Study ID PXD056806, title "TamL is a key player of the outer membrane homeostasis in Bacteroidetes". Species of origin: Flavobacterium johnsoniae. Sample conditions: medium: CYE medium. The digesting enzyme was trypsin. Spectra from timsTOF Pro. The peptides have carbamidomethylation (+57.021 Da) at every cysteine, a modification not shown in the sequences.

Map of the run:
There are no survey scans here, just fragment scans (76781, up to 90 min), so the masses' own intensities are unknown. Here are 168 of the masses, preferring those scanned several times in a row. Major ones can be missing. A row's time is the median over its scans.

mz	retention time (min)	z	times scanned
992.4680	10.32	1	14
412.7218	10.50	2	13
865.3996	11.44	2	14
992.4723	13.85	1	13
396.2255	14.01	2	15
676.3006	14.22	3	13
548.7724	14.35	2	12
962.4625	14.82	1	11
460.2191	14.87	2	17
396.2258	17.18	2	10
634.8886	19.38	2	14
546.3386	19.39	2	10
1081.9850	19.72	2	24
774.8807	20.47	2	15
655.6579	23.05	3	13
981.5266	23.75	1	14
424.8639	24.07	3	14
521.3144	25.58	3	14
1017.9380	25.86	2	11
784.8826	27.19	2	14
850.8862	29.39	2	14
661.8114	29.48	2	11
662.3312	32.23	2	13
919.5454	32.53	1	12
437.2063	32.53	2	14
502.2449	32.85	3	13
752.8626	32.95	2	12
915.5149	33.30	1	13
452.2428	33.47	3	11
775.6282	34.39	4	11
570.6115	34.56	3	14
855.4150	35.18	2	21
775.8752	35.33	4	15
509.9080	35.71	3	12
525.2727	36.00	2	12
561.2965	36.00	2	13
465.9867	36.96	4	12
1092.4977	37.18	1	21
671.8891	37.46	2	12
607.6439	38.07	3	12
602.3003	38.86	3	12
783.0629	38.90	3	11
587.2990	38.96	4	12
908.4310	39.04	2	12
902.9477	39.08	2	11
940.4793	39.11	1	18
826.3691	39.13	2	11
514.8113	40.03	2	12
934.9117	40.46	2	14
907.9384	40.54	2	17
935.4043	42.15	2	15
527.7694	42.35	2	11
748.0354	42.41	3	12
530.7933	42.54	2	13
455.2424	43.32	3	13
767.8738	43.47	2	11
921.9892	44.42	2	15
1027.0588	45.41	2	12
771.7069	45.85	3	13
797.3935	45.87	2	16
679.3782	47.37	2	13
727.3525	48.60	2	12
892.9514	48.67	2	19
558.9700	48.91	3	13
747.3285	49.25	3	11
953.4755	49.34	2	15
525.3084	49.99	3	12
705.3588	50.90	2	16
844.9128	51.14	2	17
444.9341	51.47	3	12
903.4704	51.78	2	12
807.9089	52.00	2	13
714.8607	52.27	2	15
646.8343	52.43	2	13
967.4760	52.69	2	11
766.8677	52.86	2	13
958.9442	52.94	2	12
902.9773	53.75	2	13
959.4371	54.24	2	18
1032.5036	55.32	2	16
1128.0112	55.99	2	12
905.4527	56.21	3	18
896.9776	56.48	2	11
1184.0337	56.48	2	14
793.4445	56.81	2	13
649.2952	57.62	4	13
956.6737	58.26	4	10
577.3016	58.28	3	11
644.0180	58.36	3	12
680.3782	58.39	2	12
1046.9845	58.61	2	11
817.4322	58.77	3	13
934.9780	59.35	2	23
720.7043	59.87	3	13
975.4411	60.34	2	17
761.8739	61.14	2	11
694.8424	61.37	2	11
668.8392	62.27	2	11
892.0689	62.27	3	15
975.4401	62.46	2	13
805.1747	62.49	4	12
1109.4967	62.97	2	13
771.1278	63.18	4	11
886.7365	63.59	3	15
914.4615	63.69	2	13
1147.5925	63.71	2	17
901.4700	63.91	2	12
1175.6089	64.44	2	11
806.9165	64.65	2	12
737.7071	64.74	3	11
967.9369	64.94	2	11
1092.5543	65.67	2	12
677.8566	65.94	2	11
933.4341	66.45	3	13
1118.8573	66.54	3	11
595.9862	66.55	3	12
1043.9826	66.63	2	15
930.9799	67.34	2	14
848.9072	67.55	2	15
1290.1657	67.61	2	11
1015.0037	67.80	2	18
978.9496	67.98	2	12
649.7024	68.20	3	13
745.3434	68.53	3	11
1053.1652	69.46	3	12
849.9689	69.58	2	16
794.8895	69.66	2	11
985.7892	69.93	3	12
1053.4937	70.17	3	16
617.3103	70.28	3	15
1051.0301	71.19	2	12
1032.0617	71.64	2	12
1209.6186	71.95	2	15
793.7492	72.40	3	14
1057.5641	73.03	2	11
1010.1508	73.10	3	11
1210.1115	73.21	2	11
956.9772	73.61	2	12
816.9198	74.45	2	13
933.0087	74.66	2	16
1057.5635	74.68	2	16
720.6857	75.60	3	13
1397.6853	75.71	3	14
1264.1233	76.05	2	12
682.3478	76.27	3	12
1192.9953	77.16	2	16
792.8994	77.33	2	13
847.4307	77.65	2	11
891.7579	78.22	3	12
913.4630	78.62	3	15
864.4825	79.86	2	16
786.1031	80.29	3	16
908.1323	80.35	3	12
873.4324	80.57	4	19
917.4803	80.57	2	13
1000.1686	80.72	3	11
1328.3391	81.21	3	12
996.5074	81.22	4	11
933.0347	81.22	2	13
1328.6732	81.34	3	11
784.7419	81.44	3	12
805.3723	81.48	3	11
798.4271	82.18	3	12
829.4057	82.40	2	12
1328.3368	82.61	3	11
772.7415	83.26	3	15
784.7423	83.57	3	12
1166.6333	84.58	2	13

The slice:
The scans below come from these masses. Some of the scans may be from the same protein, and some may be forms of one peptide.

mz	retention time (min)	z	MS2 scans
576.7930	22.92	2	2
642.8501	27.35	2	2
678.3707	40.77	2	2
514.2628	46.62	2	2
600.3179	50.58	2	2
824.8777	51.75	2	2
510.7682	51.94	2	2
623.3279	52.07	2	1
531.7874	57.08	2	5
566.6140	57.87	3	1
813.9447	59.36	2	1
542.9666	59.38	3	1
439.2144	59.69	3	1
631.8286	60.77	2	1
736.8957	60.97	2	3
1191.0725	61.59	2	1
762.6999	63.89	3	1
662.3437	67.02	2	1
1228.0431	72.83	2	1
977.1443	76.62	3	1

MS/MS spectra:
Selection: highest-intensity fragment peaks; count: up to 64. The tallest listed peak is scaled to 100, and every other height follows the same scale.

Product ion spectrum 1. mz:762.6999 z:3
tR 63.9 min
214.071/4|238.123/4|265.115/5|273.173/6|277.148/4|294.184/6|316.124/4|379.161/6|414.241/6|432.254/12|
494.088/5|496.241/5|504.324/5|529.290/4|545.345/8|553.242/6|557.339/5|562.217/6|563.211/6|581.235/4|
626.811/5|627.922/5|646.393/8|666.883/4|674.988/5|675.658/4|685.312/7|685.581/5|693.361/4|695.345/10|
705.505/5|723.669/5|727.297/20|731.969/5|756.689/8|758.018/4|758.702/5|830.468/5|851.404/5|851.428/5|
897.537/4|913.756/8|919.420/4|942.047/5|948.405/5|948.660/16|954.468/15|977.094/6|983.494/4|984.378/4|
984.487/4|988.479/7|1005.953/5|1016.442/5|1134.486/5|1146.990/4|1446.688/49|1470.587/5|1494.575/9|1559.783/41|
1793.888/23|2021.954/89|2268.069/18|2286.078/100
Best candidate: TYGGNSFIGTSNVHFAMVNNR [0.90]
From: Nicotinate phosphoribosyltransferase (pncB, A0A1M5P343)
Peak annotations: 265.115 = b2 | 316.124 = int GGNS | 379.161 = b4 | 562.217 = b6-18 | 563.211 = b6-17 | 695.345 = y12^2 | 727.297 = b7 | 756.689 = parent-18^3 | 851.428 = y7 | 954.468 = y17^2 | 988.479 = y8 | 1446.688 = y13 | 1559.783 = y14 | 1793.888 = y16 | 2021.954 = y19 | 2286.078 = parent

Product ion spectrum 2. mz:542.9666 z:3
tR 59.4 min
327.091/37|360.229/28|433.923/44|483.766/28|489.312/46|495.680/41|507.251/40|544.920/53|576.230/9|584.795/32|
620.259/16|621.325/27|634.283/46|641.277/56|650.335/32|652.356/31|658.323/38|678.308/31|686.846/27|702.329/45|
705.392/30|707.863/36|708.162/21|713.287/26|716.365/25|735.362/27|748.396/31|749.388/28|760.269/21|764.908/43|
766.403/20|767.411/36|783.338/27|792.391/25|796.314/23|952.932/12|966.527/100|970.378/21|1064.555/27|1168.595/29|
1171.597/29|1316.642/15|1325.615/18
Best candidate: VIVFSDSLNYDKVK [0.99]
From: Nicotinate phosphoribosyltransferase (pncB, A0A1M5P343)
Peak annotations: 360.229 = int IVF | 483.766 = y8^2 | 489.312 = y4 | 584.795 = y10^2 | 652.356 = y5 | 658.323 = y11^2 | 707.863 = y12^2 | 748.396 = b7 | 749.388 = y6-17 | 766.403 = y6 | 966.527 = y8 | 1168.595 = y10

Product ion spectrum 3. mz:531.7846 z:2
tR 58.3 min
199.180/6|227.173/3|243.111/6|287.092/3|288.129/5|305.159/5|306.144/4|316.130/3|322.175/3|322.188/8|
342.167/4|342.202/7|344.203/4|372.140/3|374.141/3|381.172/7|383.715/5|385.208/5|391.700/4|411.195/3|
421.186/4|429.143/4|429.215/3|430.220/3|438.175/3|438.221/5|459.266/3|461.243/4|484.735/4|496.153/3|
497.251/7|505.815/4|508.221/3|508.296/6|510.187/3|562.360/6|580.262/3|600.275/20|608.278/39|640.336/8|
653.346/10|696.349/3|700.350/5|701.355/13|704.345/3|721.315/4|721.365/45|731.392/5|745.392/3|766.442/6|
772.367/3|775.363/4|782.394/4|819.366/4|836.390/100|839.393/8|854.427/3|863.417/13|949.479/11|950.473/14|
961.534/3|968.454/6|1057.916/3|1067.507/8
Best candidate: IIDLGNDFR [0.99]
From: N-acetyl-gamma-glutamyl-phosphate reductase (argC, A5FEC6)
Peak annotations: 199.180 = a2 | 227.173 = b2 | 305.159 = y2-17 | 322.188 = y2 | 342.202 = b3 | 608.278 = y5 | 704.345 = y6-17 | 721.365 = y6 | 819.366 = y7-17 | 836.390 = y7 | 949.479 = y8
Another precursor seems to contribute: EWIVVDAEGHNLGR/3 at m/z 532.27, with 316.130 = b2 | 429.215 = b3 | 459.266 = y4 | 653.346 = y6 | 782.394 = y7 | 968.454 = y9

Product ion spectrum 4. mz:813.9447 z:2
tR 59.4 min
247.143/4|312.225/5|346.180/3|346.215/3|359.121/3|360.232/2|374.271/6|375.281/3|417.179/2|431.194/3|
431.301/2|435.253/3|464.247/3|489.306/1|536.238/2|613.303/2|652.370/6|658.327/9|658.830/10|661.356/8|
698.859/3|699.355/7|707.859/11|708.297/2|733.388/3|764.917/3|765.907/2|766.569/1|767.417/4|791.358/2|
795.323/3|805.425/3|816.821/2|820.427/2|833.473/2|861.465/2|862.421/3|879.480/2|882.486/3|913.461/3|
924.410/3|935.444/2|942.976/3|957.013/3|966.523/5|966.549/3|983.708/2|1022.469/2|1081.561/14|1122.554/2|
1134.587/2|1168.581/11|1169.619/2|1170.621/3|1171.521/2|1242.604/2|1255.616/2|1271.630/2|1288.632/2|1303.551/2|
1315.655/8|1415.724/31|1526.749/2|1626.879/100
Same neutral mass as scan 2, at another charge and at about the same time. Shared peaks include scan 2's y4, y5, y8, y10, y11^2 and y12^2.
Best candidate: VIVFSDSLNYDKVK [0.99]
From: Nicotinate phosphoribosyltransferase (pncB, A0A1M5P343)
Peak annotations: 312.225 = b3 | 374.271 = y3 | 489.306 = y4 | 652.370 = y5 | 658.327 = y11^2 | 658.830 = y11^2 isotope | 661.356 = b6 | 698.859 = y12-18^2 | 699.355 = y12-17^2 | 707.859 = y12^2 | 805.425 = parent-17^2 | 833.473 = a8 | 861.465 = b8 | 879.480 = y7 | 966.523 = y8 | 1081.561 = y9 | 1168.581 = y10 | 1315.655 = y11 | 1626.879 = parent

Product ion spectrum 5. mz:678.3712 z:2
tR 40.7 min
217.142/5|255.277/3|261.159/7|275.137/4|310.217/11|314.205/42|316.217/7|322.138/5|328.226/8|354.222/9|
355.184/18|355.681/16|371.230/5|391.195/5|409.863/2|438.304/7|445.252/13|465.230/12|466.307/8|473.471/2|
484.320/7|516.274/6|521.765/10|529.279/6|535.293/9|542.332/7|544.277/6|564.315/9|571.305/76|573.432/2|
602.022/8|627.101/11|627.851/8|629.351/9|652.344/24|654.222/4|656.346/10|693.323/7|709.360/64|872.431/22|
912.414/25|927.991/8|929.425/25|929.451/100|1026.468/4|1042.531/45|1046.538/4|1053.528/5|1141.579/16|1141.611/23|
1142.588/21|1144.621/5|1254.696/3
Best candidate: TIVLGYGGYEKR [0.99]
From: Glycosyltransferase, catalytic subunit of cellulose synthase and poly-beta-1,6-N-acetylglucosamine synthase (SAMN05444388_103204, A0A1M7DM90)
Peak annotations: 314.205 = b3 | 355.184 = y6^2 | 465.230 = y8^2 | 466.307 = b5-18 | 484.320 = b5 | 521.765 = y9^2 | 571.305 = y10^2 | 627.851 = y11^2 | 652.344 = y5 | 709.360 = y6 | 872.431 = y7 | 912.414 = y8-17 | 929.451 = y8 | 1042.531 = y9 | 1053.528 = b10 | 1141.611 = y10 | 1254.696 = y11

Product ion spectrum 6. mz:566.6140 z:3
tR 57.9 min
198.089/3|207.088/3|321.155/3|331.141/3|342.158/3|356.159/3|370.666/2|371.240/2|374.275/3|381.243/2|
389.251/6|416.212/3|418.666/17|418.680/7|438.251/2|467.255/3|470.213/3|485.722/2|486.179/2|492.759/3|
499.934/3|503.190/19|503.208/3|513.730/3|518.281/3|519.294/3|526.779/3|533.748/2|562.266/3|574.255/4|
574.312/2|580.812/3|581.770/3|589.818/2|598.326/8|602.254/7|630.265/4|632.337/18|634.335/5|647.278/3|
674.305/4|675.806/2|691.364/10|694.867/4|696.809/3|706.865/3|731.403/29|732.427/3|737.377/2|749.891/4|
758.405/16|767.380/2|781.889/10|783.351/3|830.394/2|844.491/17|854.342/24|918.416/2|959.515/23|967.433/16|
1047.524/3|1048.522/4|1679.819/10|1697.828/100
Best candidate: HSYDVHDLVNETLR [0.99]
From: Nicotinate phosphoribosyltransferase (pncB, A0A1M5P343)
Peak annotations: 207.088 = b2-18 | 371.240 = y3-18 | 389.251 = y3 | 418.666 = b7-18^2 | 503.190 = b4 | 533.748 = b9^2 | 581.770 = b10-18^2 | 589.818 = y10-17^2 | 598.326 = y10^2 | 602.254 = b5 | 632.337 = y5 | 696.809 = b12-18^2 | 731.403 = y6 | 737.377 = y12^2 | 844.491 = y7 | 854.342 = b7 | 959.515 = y8 | 967.433 = b8 | 1697.828 = parent

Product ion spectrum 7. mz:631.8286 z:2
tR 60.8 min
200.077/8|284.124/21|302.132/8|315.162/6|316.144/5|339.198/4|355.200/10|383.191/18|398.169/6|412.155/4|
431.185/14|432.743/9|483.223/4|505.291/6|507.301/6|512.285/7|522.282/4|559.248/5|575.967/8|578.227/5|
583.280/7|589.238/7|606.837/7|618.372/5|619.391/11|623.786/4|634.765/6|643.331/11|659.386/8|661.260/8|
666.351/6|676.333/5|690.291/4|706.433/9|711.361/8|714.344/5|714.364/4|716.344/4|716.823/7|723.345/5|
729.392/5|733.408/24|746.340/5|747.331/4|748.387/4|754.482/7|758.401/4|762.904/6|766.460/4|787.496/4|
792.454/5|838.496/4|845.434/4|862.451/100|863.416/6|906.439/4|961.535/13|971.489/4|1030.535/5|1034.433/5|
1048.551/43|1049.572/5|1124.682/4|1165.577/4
Best candidate: DVSVEDIVSTAK [0.99]
From: DNA polymerase III subunit delta (Fjoh_2918, A5FFT7)
Peak annotations: 284.124 = b3-18 | 302.132 = b3 | 383.191 = b4-18 | 505.291 = y5 | 618.372 = y6 | 733.408 = y7 | 845.434 = y8-17 | 862.451 = y8 | 961.535 = y9 | 1030.535 = y10-18 | 1048.551 = y10

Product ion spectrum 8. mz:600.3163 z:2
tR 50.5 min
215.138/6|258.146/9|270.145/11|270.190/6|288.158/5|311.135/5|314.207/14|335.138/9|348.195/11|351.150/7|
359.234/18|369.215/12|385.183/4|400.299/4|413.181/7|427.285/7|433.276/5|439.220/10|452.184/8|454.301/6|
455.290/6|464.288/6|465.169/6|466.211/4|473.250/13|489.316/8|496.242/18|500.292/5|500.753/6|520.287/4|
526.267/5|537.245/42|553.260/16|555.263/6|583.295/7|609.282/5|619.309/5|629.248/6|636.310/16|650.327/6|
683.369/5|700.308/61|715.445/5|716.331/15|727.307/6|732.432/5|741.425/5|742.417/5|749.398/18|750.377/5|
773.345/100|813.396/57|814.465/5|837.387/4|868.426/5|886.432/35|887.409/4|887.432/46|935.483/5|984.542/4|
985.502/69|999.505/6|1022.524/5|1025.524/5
Relative to scan 5, the neutral mass is about 156.11 Da lighter. Shared peaks include scan 5's b3. Shifted by that mass: that scan's y5 to 496.242 (y4 here), y6 to 553.260 (y5 here), y7 to 716.331 (y6 here), y8 to 773.345 (y7 here), y9 to 886.432 (y8 here).
Best candidate: TIVLGYGGYEK [0.99]
From: Glycosyltransferase, catalytic subunit of cellulose synthase and poly-beta-1,6-N-acetylglucosamine synthase (SAMN05444388_103204, A0A1M7DM90)
Peak annotations: 215.138 = b2 | 258.146 = y2-18 | 314.207 = b3 | 427.285 = b4 | 439.220 = y3 | 496.242 = y4 | 553.260 = y5 | 716.331 = y6 | 773.345 = y7 | 868.426 = y8-18 | 886.432 = y8 | 985.502 = y9
Another precursor seems to contribute: LSSVLYASM(ox)GR/2 at m/z 600.31, with 466.211 = y4 | 537.245 = y5 | 700.308 = y6 | 813.396 = y7

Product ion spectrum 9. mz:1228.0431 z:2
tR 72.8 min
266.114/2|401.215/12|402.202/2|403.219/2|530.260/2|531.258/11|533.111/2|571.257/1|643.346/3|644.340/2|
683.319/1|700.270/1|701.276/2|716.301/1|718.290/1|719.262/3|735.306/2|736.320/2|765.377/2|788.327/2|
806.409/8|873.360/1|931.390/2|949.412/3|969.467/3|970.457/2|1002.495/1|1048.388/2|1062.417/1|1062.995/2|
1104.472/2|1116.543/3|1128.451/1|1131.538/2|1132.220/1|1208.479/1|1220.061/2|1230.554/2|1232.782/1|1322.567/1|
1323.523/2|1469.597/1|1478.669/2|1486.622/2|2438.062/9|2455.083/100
Best candidate: VNENNYSQFENFYYIEPER [0.90]
From: Glycosyl transferase family 2 (SAMN05444388_105261, A0A1M5P8C9)
Peak annotations: 401.215 = y3 | 530.260 = y4 | 571.257 = b5 | 643.346 = y5 | 716.301 = b6-18 | 806.409 = y6 | 931.390 = b8-18 | 949.412 = b8 | 969.467 = y7 | 1116.543 = y8 | 1208.479 = b10-17 | 1469.597 = b12-17 | 1486.622 = b12 | 2455.083 = parent

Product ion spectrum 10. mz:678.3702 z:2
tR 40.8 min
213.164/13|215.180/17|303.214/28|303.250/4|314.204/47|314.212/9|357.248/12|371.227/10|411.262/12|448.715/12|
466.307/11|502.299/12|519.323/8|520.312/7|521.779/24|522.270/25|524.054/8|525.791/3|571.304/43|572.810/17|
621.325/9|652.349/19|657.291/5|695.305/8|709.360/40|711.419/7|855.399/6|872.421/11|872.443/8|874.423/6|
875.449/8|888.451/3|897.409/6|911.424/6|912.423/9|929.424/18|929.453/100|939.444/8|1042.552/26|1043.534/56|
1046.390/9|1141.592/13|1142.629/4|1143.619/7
The same precursor as scan 5 and at about the same time. Recurring here: scan 5's b3, y5, y6, y7, y8, y9, y10 and y10^2.
Best candidate: TIVLGYGGYEKR [0.99]
From: Glycosyltransferase, catalytic subunit of cellulose synthase and poly-beta-1,6-N-acetylglucosamine synthase (SAMN05444388_103204, A0A1M7DM90)
Peak annotations: 303.214 = y2 | 314.204 = b3 | 466.307 = b5-18 | 521.779 = y9^2 | 571.304 = y10^2 | 652.349 = y5 | 709.360 = y6 | 855.399 = y7-17 | 872.421 = y7 | 911.424 = y8-18 | 912.423 = y8-17 | 929.453 = y8 | 1042.552 = y9 | 1141.592 = y10

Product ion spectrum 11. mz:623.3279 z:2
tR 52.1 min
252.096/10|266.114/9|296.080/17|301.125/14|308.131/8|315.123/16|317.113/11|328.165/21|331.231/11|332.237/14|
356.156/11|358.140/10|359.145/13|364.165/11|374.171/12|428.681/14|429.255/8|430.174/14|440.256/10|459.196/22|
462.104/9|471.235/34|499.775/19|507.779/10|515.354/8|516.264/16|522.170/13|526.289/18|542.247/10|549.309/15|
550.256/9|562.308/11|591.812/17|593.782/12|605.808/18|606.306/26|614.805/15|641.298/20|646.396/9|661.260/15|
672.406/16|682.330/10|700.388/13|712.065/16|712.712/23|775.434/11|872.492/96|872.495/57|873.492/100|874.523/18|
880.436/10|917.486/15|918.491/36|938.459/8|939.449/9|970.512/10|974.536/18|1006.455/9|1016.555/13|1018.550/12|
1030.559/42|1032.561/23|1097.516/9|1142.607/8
Best candidate: NTGTPEMIALAK [0.99]
From: Nicotinate phosphoribosyltransferase (pncB, A0A1M5P343)
Peak annotations: 331.231 = y3 | 356.156 = b4-18 | 374.171 = b4 | 515.354 = y5 | 646.396 = y6 | 775.434 = y7 | 872.492 = y8 | 873.492 = y8 isotope | 1030.559 = y10

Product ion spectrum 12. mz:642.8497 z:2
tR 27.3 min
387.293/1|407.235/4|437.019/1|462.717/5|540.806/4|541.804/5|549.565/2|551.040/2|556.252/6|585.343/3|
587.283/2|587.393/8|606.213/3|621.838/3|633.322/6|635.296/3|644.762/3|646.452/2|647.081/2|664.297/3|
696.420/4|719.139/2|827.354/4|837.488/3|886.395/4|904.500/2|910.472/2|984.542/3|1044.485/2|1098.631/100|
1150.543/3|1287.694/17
Best candidate: ADPEREVIISR [0.85]
From: Two component transcriptional regulator, LytTR family (SAMN05444388_104357, A0A1M6UKU0)
Peak annotations: 540.806 = y9-18^2 | 587.393 = y5 | 910.472 = b8 | 984.542 = y8-17 | 1098.631 = y9

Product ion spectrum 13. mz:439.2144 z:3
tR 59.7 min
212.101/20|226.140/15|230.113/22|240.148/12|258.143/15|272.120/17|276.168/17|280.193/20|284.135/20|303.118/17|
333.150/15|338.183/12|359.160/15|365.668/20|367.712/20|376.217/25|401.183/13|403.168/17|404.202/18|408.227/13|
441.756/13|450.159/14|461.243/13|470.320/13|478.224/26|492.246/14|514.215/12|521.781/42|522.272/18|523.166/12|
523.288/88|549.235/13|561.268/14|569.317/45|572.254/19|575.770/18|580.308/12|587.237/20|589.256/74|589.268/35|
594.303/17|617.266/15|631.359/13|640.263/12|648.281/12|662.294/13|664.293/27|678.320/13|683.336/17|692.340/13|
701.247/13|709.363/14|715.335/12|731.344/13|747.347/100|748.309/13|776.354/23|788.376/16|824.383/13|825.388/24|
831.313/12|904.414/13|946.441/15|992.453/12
Best candidate: ESFKDWFTQK [0.90]
From: Glycosyltransferase, catalytic subunit of cellulose synthase and poly-beta-1,6-N-acetylglucosamine synthase (SAMN05444388_103204, A0A1M7DM90)
Peak annotations: 258.143 = y2-17 | 376.217 = y3 | 492.246 = b4 | 523.288 = y4 | 589.256 = b5-18 | 692.340 = y5-17 | 709.363 = y5 | 824.383 = y6

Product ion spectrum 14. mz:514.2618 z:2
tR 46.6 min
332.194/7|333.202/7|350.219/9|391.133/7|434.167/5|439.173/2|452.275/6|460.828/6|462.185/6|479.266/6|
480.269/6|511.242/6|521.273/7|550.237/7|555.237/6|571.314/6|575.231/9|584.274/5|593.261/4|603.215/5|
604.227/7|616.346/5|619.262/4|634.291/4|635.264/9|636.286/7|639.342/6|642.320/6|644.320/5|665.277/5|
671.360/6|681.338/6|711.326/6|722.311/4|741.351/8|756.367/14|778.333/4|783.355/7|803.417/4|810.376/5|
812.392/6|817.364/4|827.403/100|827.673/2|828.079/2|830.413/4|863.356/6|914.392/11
Best candidate: SIANYFNAK [0.99]
From: Two component transcriptional regulator, LytTR family (SAMN05444388_104357, A0A1M6UKU0)
Peak annotations: 332.194 = y3 | 479.266 = y4 | 642.320 = y5 | 756.367 = y6 | 810.376 = b7 | 827.403 = y7

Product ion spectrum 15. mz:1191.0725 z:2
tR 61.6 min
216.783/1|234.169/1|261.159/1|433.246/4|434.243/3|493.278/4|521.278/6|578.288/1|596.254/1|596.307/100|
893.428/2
Best candidate: no confident match

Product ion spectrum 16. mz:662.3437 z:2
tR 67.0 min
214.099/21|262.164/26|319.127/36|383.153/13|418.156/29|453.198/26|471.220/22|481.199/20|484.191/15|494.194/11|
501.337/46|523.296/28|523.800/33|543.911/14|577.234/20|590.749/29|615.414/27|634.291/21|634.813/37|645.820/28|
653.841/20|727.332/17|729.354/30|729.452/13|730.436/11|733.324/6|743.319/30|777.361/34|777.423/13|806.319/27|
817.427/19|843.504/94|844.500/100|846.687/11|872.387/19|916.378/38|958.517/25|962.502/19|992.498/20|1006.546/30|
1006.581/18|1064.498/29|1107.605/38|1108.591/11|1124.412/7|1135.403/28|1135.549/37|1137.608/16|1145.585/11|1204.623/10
Best candidate: TDTYNDIAGILK [0.99]
From: Two component transcriptional regulator, LytTR family (SAMN05444388_104357, A0A1M6UKU0)
Peak annotations: 453.198 = a4 | 481.199 = b4 | 501.337 = y5 | 577.234 = b5-18 | 653.841 = parent-17^2 | 729.452 = y7 | 806.319 = b7-17 | 843.504 = y8 | 844.500 = y8 isotope | 1006.546 = y9 | 1064.498 = b10 | 1107.605 = y10 | 1204.623 = y11-18

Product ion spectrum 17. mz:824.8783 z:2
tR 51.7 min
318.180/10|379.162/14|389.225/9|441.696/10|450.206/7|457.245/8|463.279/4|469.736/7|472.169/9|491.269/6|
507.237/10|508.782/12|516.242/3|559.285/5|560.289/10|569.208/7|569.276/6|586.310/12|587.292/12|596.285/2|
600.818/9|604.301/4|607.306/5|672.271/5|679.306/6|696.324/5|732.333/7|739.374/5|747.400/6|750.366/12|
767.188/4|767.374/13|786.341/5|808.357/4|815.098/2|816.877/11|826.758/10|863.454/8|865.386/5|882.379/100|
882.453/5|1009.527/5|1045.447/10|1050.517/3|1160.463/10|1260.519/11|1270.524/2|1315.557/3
Best candidate: AVFATNYPDYTCAR [0.90]
From: Glycosyl transferase family 2 (SAMN05444388_105261, A0A1M5P8C9)
Peak annotations: 318.180 = b3 | 379.162 = int TNY | 389.225 = b4 | 441.696 = y7^2 | 507.237 = y4 | 586.310 = b6-18 | 587.292 = b6-17 | 604.301 = b6 | 767.374 = b7 | 882.379 = y7 | 1045.447 = y8 | 1260.519 = y10

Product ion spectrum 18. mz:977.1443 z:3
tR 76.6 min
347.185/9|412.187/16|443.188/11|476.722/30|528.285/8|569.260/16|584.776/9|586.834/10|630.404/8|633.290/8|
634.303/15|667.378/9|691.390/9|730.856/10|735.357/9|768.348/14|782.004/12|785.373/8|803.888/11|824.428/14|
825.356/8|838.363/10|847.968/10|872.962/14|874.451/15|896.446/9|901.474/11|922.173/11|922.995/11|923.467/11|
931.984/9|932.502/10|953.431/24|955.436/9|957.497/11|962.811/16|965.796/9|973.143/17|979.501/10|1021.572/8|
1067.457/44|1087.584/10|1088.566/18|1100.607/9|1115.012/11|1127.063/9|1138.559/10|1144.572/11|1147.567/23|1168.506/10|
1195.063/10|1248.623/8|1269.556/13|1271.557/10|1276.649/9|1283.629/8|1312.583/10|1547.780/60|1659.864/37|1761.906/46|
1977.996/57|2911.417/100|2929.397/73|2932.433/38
Best candidate: INSDLGYKPVPFSELTTDPSFWAGCK [0.90]
From: N-acetylglutamate synthase, GNAT family (SAMN05444388_104144, A0A1M5MEA8)
Peak annotations: 412.187 = b4-18 | 476.722 = y8^2 | 528.285 = int PVPFS | 768.348 = y6 | 838.363 = y7-17 | 923.467 = b17-17^2 | 931.984 = b17^2 | 1067.457 = y9 | 1087.584 = b10 | 1168.506 = y10 | 1269.556 = y11 | 1283.629 = b23^2 | 1547.780 = b14 | 1761.906 = b16 | 1977.996 = b18 | 2929.397 = parent

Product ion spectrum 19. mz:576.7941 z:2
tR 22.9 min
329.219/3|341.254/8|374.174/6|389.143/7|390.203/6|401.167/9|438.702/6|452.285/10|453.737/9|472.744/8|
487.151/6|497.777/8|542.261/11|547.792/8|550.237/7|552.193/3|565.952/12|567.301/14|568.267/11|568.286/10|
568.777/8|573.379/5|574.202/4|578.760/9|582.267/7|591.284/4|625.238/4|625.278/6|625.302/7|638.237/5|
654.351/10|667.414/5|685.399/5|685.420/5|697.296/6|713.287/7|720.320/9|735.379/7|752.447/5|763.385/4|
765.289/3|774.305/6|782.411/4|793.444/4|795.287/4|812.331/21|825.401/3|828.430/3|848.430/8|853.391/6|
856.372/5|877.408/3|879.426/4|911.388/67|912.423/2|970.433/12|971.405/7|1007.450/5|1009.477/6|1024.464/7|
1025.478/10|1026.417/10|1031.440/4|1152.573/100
Best candidate: KIVDFCQDK [0.99]
From: Nicotinate phosphoribosyltransferase (pncB, A0A1M5P343)
Peak annotations: 341.254 = b3 | 390.203 = y3 | 550.237 = y4 | 568.267 = parent-17^2 | 697.296 = y5 | 763.385 = b6 | 795.287 = y6-17 | 812.331 = y6 | 911.388 = y7 | 1007.450 = y8-17 | 1024.464 = y8 | 1152.573 = parent

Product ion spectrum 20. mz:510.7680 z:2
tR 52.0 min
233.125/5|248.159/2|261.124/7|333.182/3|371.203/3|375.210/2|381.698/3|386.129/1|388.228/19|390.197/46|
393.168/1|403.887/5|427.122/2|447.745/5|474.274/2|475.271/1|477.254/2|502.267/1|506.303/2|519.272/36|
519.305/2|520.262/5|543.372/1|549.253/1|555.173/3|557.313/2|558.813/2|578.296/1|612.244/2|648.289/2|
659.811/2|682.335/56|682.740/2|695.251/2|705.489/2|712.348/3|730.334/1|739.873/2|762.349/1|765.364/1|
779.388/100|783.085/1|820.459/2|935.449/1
Best candidate: AGLPYMGVGR [0.90]
From: Glycosyltransferase, catalytic subunit of cellulose synthase and poly-beta-1,6-N-acetylglucosamine synthase (SAMN05444388_103204, A0A1M7DM90)
Peak annotations: 261.124 = int PY | 371.203 = y4-17 | 388.228 = y4 | 390.197 = y7^2 | 474.274 = a5 | 502.267 = b5 | 519.272 = y5 | 682.335 = y6 | 779.388 = y7

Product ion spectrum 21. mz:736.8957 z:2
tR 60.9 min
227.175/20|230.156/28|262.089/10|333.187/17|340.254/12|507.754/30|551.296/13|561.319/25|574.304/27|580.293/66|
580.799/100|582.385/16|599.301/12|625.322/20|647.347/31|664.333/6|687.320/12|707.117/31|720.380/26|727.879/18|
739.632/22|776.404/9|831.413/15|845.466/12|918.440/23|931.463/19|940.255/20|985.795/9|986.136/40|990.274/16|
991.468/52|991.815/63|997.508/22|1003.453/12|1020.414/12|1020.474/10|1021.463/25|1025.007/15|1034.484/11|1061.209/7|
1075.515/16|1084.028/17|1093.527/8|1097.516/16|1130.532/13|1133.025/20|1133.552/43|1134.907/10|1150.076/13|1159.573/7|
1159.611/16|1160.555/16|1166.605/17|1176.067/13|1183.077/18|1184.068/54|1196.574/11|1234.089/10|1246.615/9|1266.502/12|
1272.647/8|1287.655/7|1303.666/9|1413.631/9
Best candidate: ILIIEDESINASR [0.90]
From: Two component transcriptional regulator, LytTR family (SAMN05444388_104357, A0A1M6UKU0)
Peak annotations: 227.175 = b2 | 333.187 = y3 | 340.254 = b3 | 582.385 = b5 | 647.347 = y6 | 776.404 = y7 | 1020.474 = y9 | 1133.552 = y10 | 1246.615 = y11

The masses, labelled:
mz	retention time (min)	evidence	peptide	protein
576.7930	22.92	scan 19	KIVDFCQDK	pncB
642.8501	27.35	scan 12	ADPEREVIISR	Two component transcriptional regulator, LytTR family (A0A1M6UKU0)
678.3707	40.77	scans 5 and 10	TIVLGYGGYEKR	Glycosyltransferase, catalytic subunit of cellulose synthase and poly-beta-1,6-N-acetylglucosamine synthase (A0A1M7DM90)
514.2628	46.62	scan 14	SIANYFNAK	Two component transcriptional regulator, LytTR family (A0A1M6UKU0)
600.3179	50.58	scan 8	TIVLGYGGYEK	Glycosyltransferase, catalytic subunit of cellulose synthase and poly-beta-1,6-N-acetylglucosamine synthase (A0A1M7DM90)
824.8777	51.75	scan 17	AVFATNYPDYTCAR	Glycosyl transferase family 2 (A0A1M5P8C9)
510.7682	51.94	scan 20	AGLPYMGVGR	Glycosyltransferase, catalytic subunit of cellulose synthase and poly-beta-1,6-N-acetylglucosamine synthase (A0A1M7DM90)
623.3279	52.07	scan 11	NTGTPEMIALAK	pncB
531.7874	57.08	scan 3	IIDLGNDFR	argC
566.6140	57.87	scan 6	HSYDVHDLVNETLR	pncB
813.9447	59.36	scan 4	VIVFSDSLNYDKVK	pncB
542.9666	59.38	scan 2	VIVFSDSLNYDKVK	pncB
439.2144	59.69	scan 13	ESFKDWFTQK	Glycosyltransferase, catalytic subunit of cellulose synthase and poly-beta-1,6-N-acetylglucosamine synthase (A0A1M7DM90)
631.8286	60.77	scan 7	DVSVEDIVSTAK	DNA polymerase III subunit delta (A5FFT7)
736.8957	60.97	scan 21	ILIIEDESINASR	Two component transcriptional regulator, LytTR family (A0A1M6UKU0)
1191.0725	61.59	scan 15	unknown	-
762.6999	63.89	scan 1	TYGGNSFIGTSNVHFAMVNNR	pncB
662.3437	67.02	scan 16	TDTYNDIAGILK	Two component transcriptional regulator, LytTR family (A0A1M6UKU0)
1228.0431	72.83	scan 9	VNENNYSQFENFYYIEPER	Glycosyl transferase family 2 (A0A1M5P8C9)
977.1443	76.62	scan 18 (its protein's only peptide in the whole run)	INSDLGYKPVPFSELTTDPSFWAGCK	N-acetylglutamate synthase, GNAT family (A0A1M5MEA8) (rests on one peptide)

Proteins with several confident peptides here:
- Scans 1, 2, 4, 6, 11 and 19: 5 peptides of Nicotinate phosphoribosyltransferase (pncB, A0A1M5P343). These scans cover residues 186-220, 316-338 and 387-398 of its 404 residues.
- Scans 5, 8, 10, 13 and 20: 4 peptides of Glycosyltransferase, catalytic subunit of cellulose synthase and poly-beta-1,6-N-acetylglucosamine synthase (SAMN05444388_103204, A0A1M7DM90). These scans cover residues 155-166, 192-201 and 256-265 of its 368 residues.
- Scans 9 and 17: 2 peptides of Glycosyl transferase family 2 (SAMN05444388_105261, A0A1M5P8C9). These scans cover residues 161-174 and 223-241 of its 287 residues.
- Scans 12, 14, 16 and 21: 4 peptides of Two component transcriptional regulator, LytTR family (SAMN05444388_104357, A0A1M6UKU0). These scans cover residues 3-15, 120-131, 213-221 and 228-238 of its 250 residues.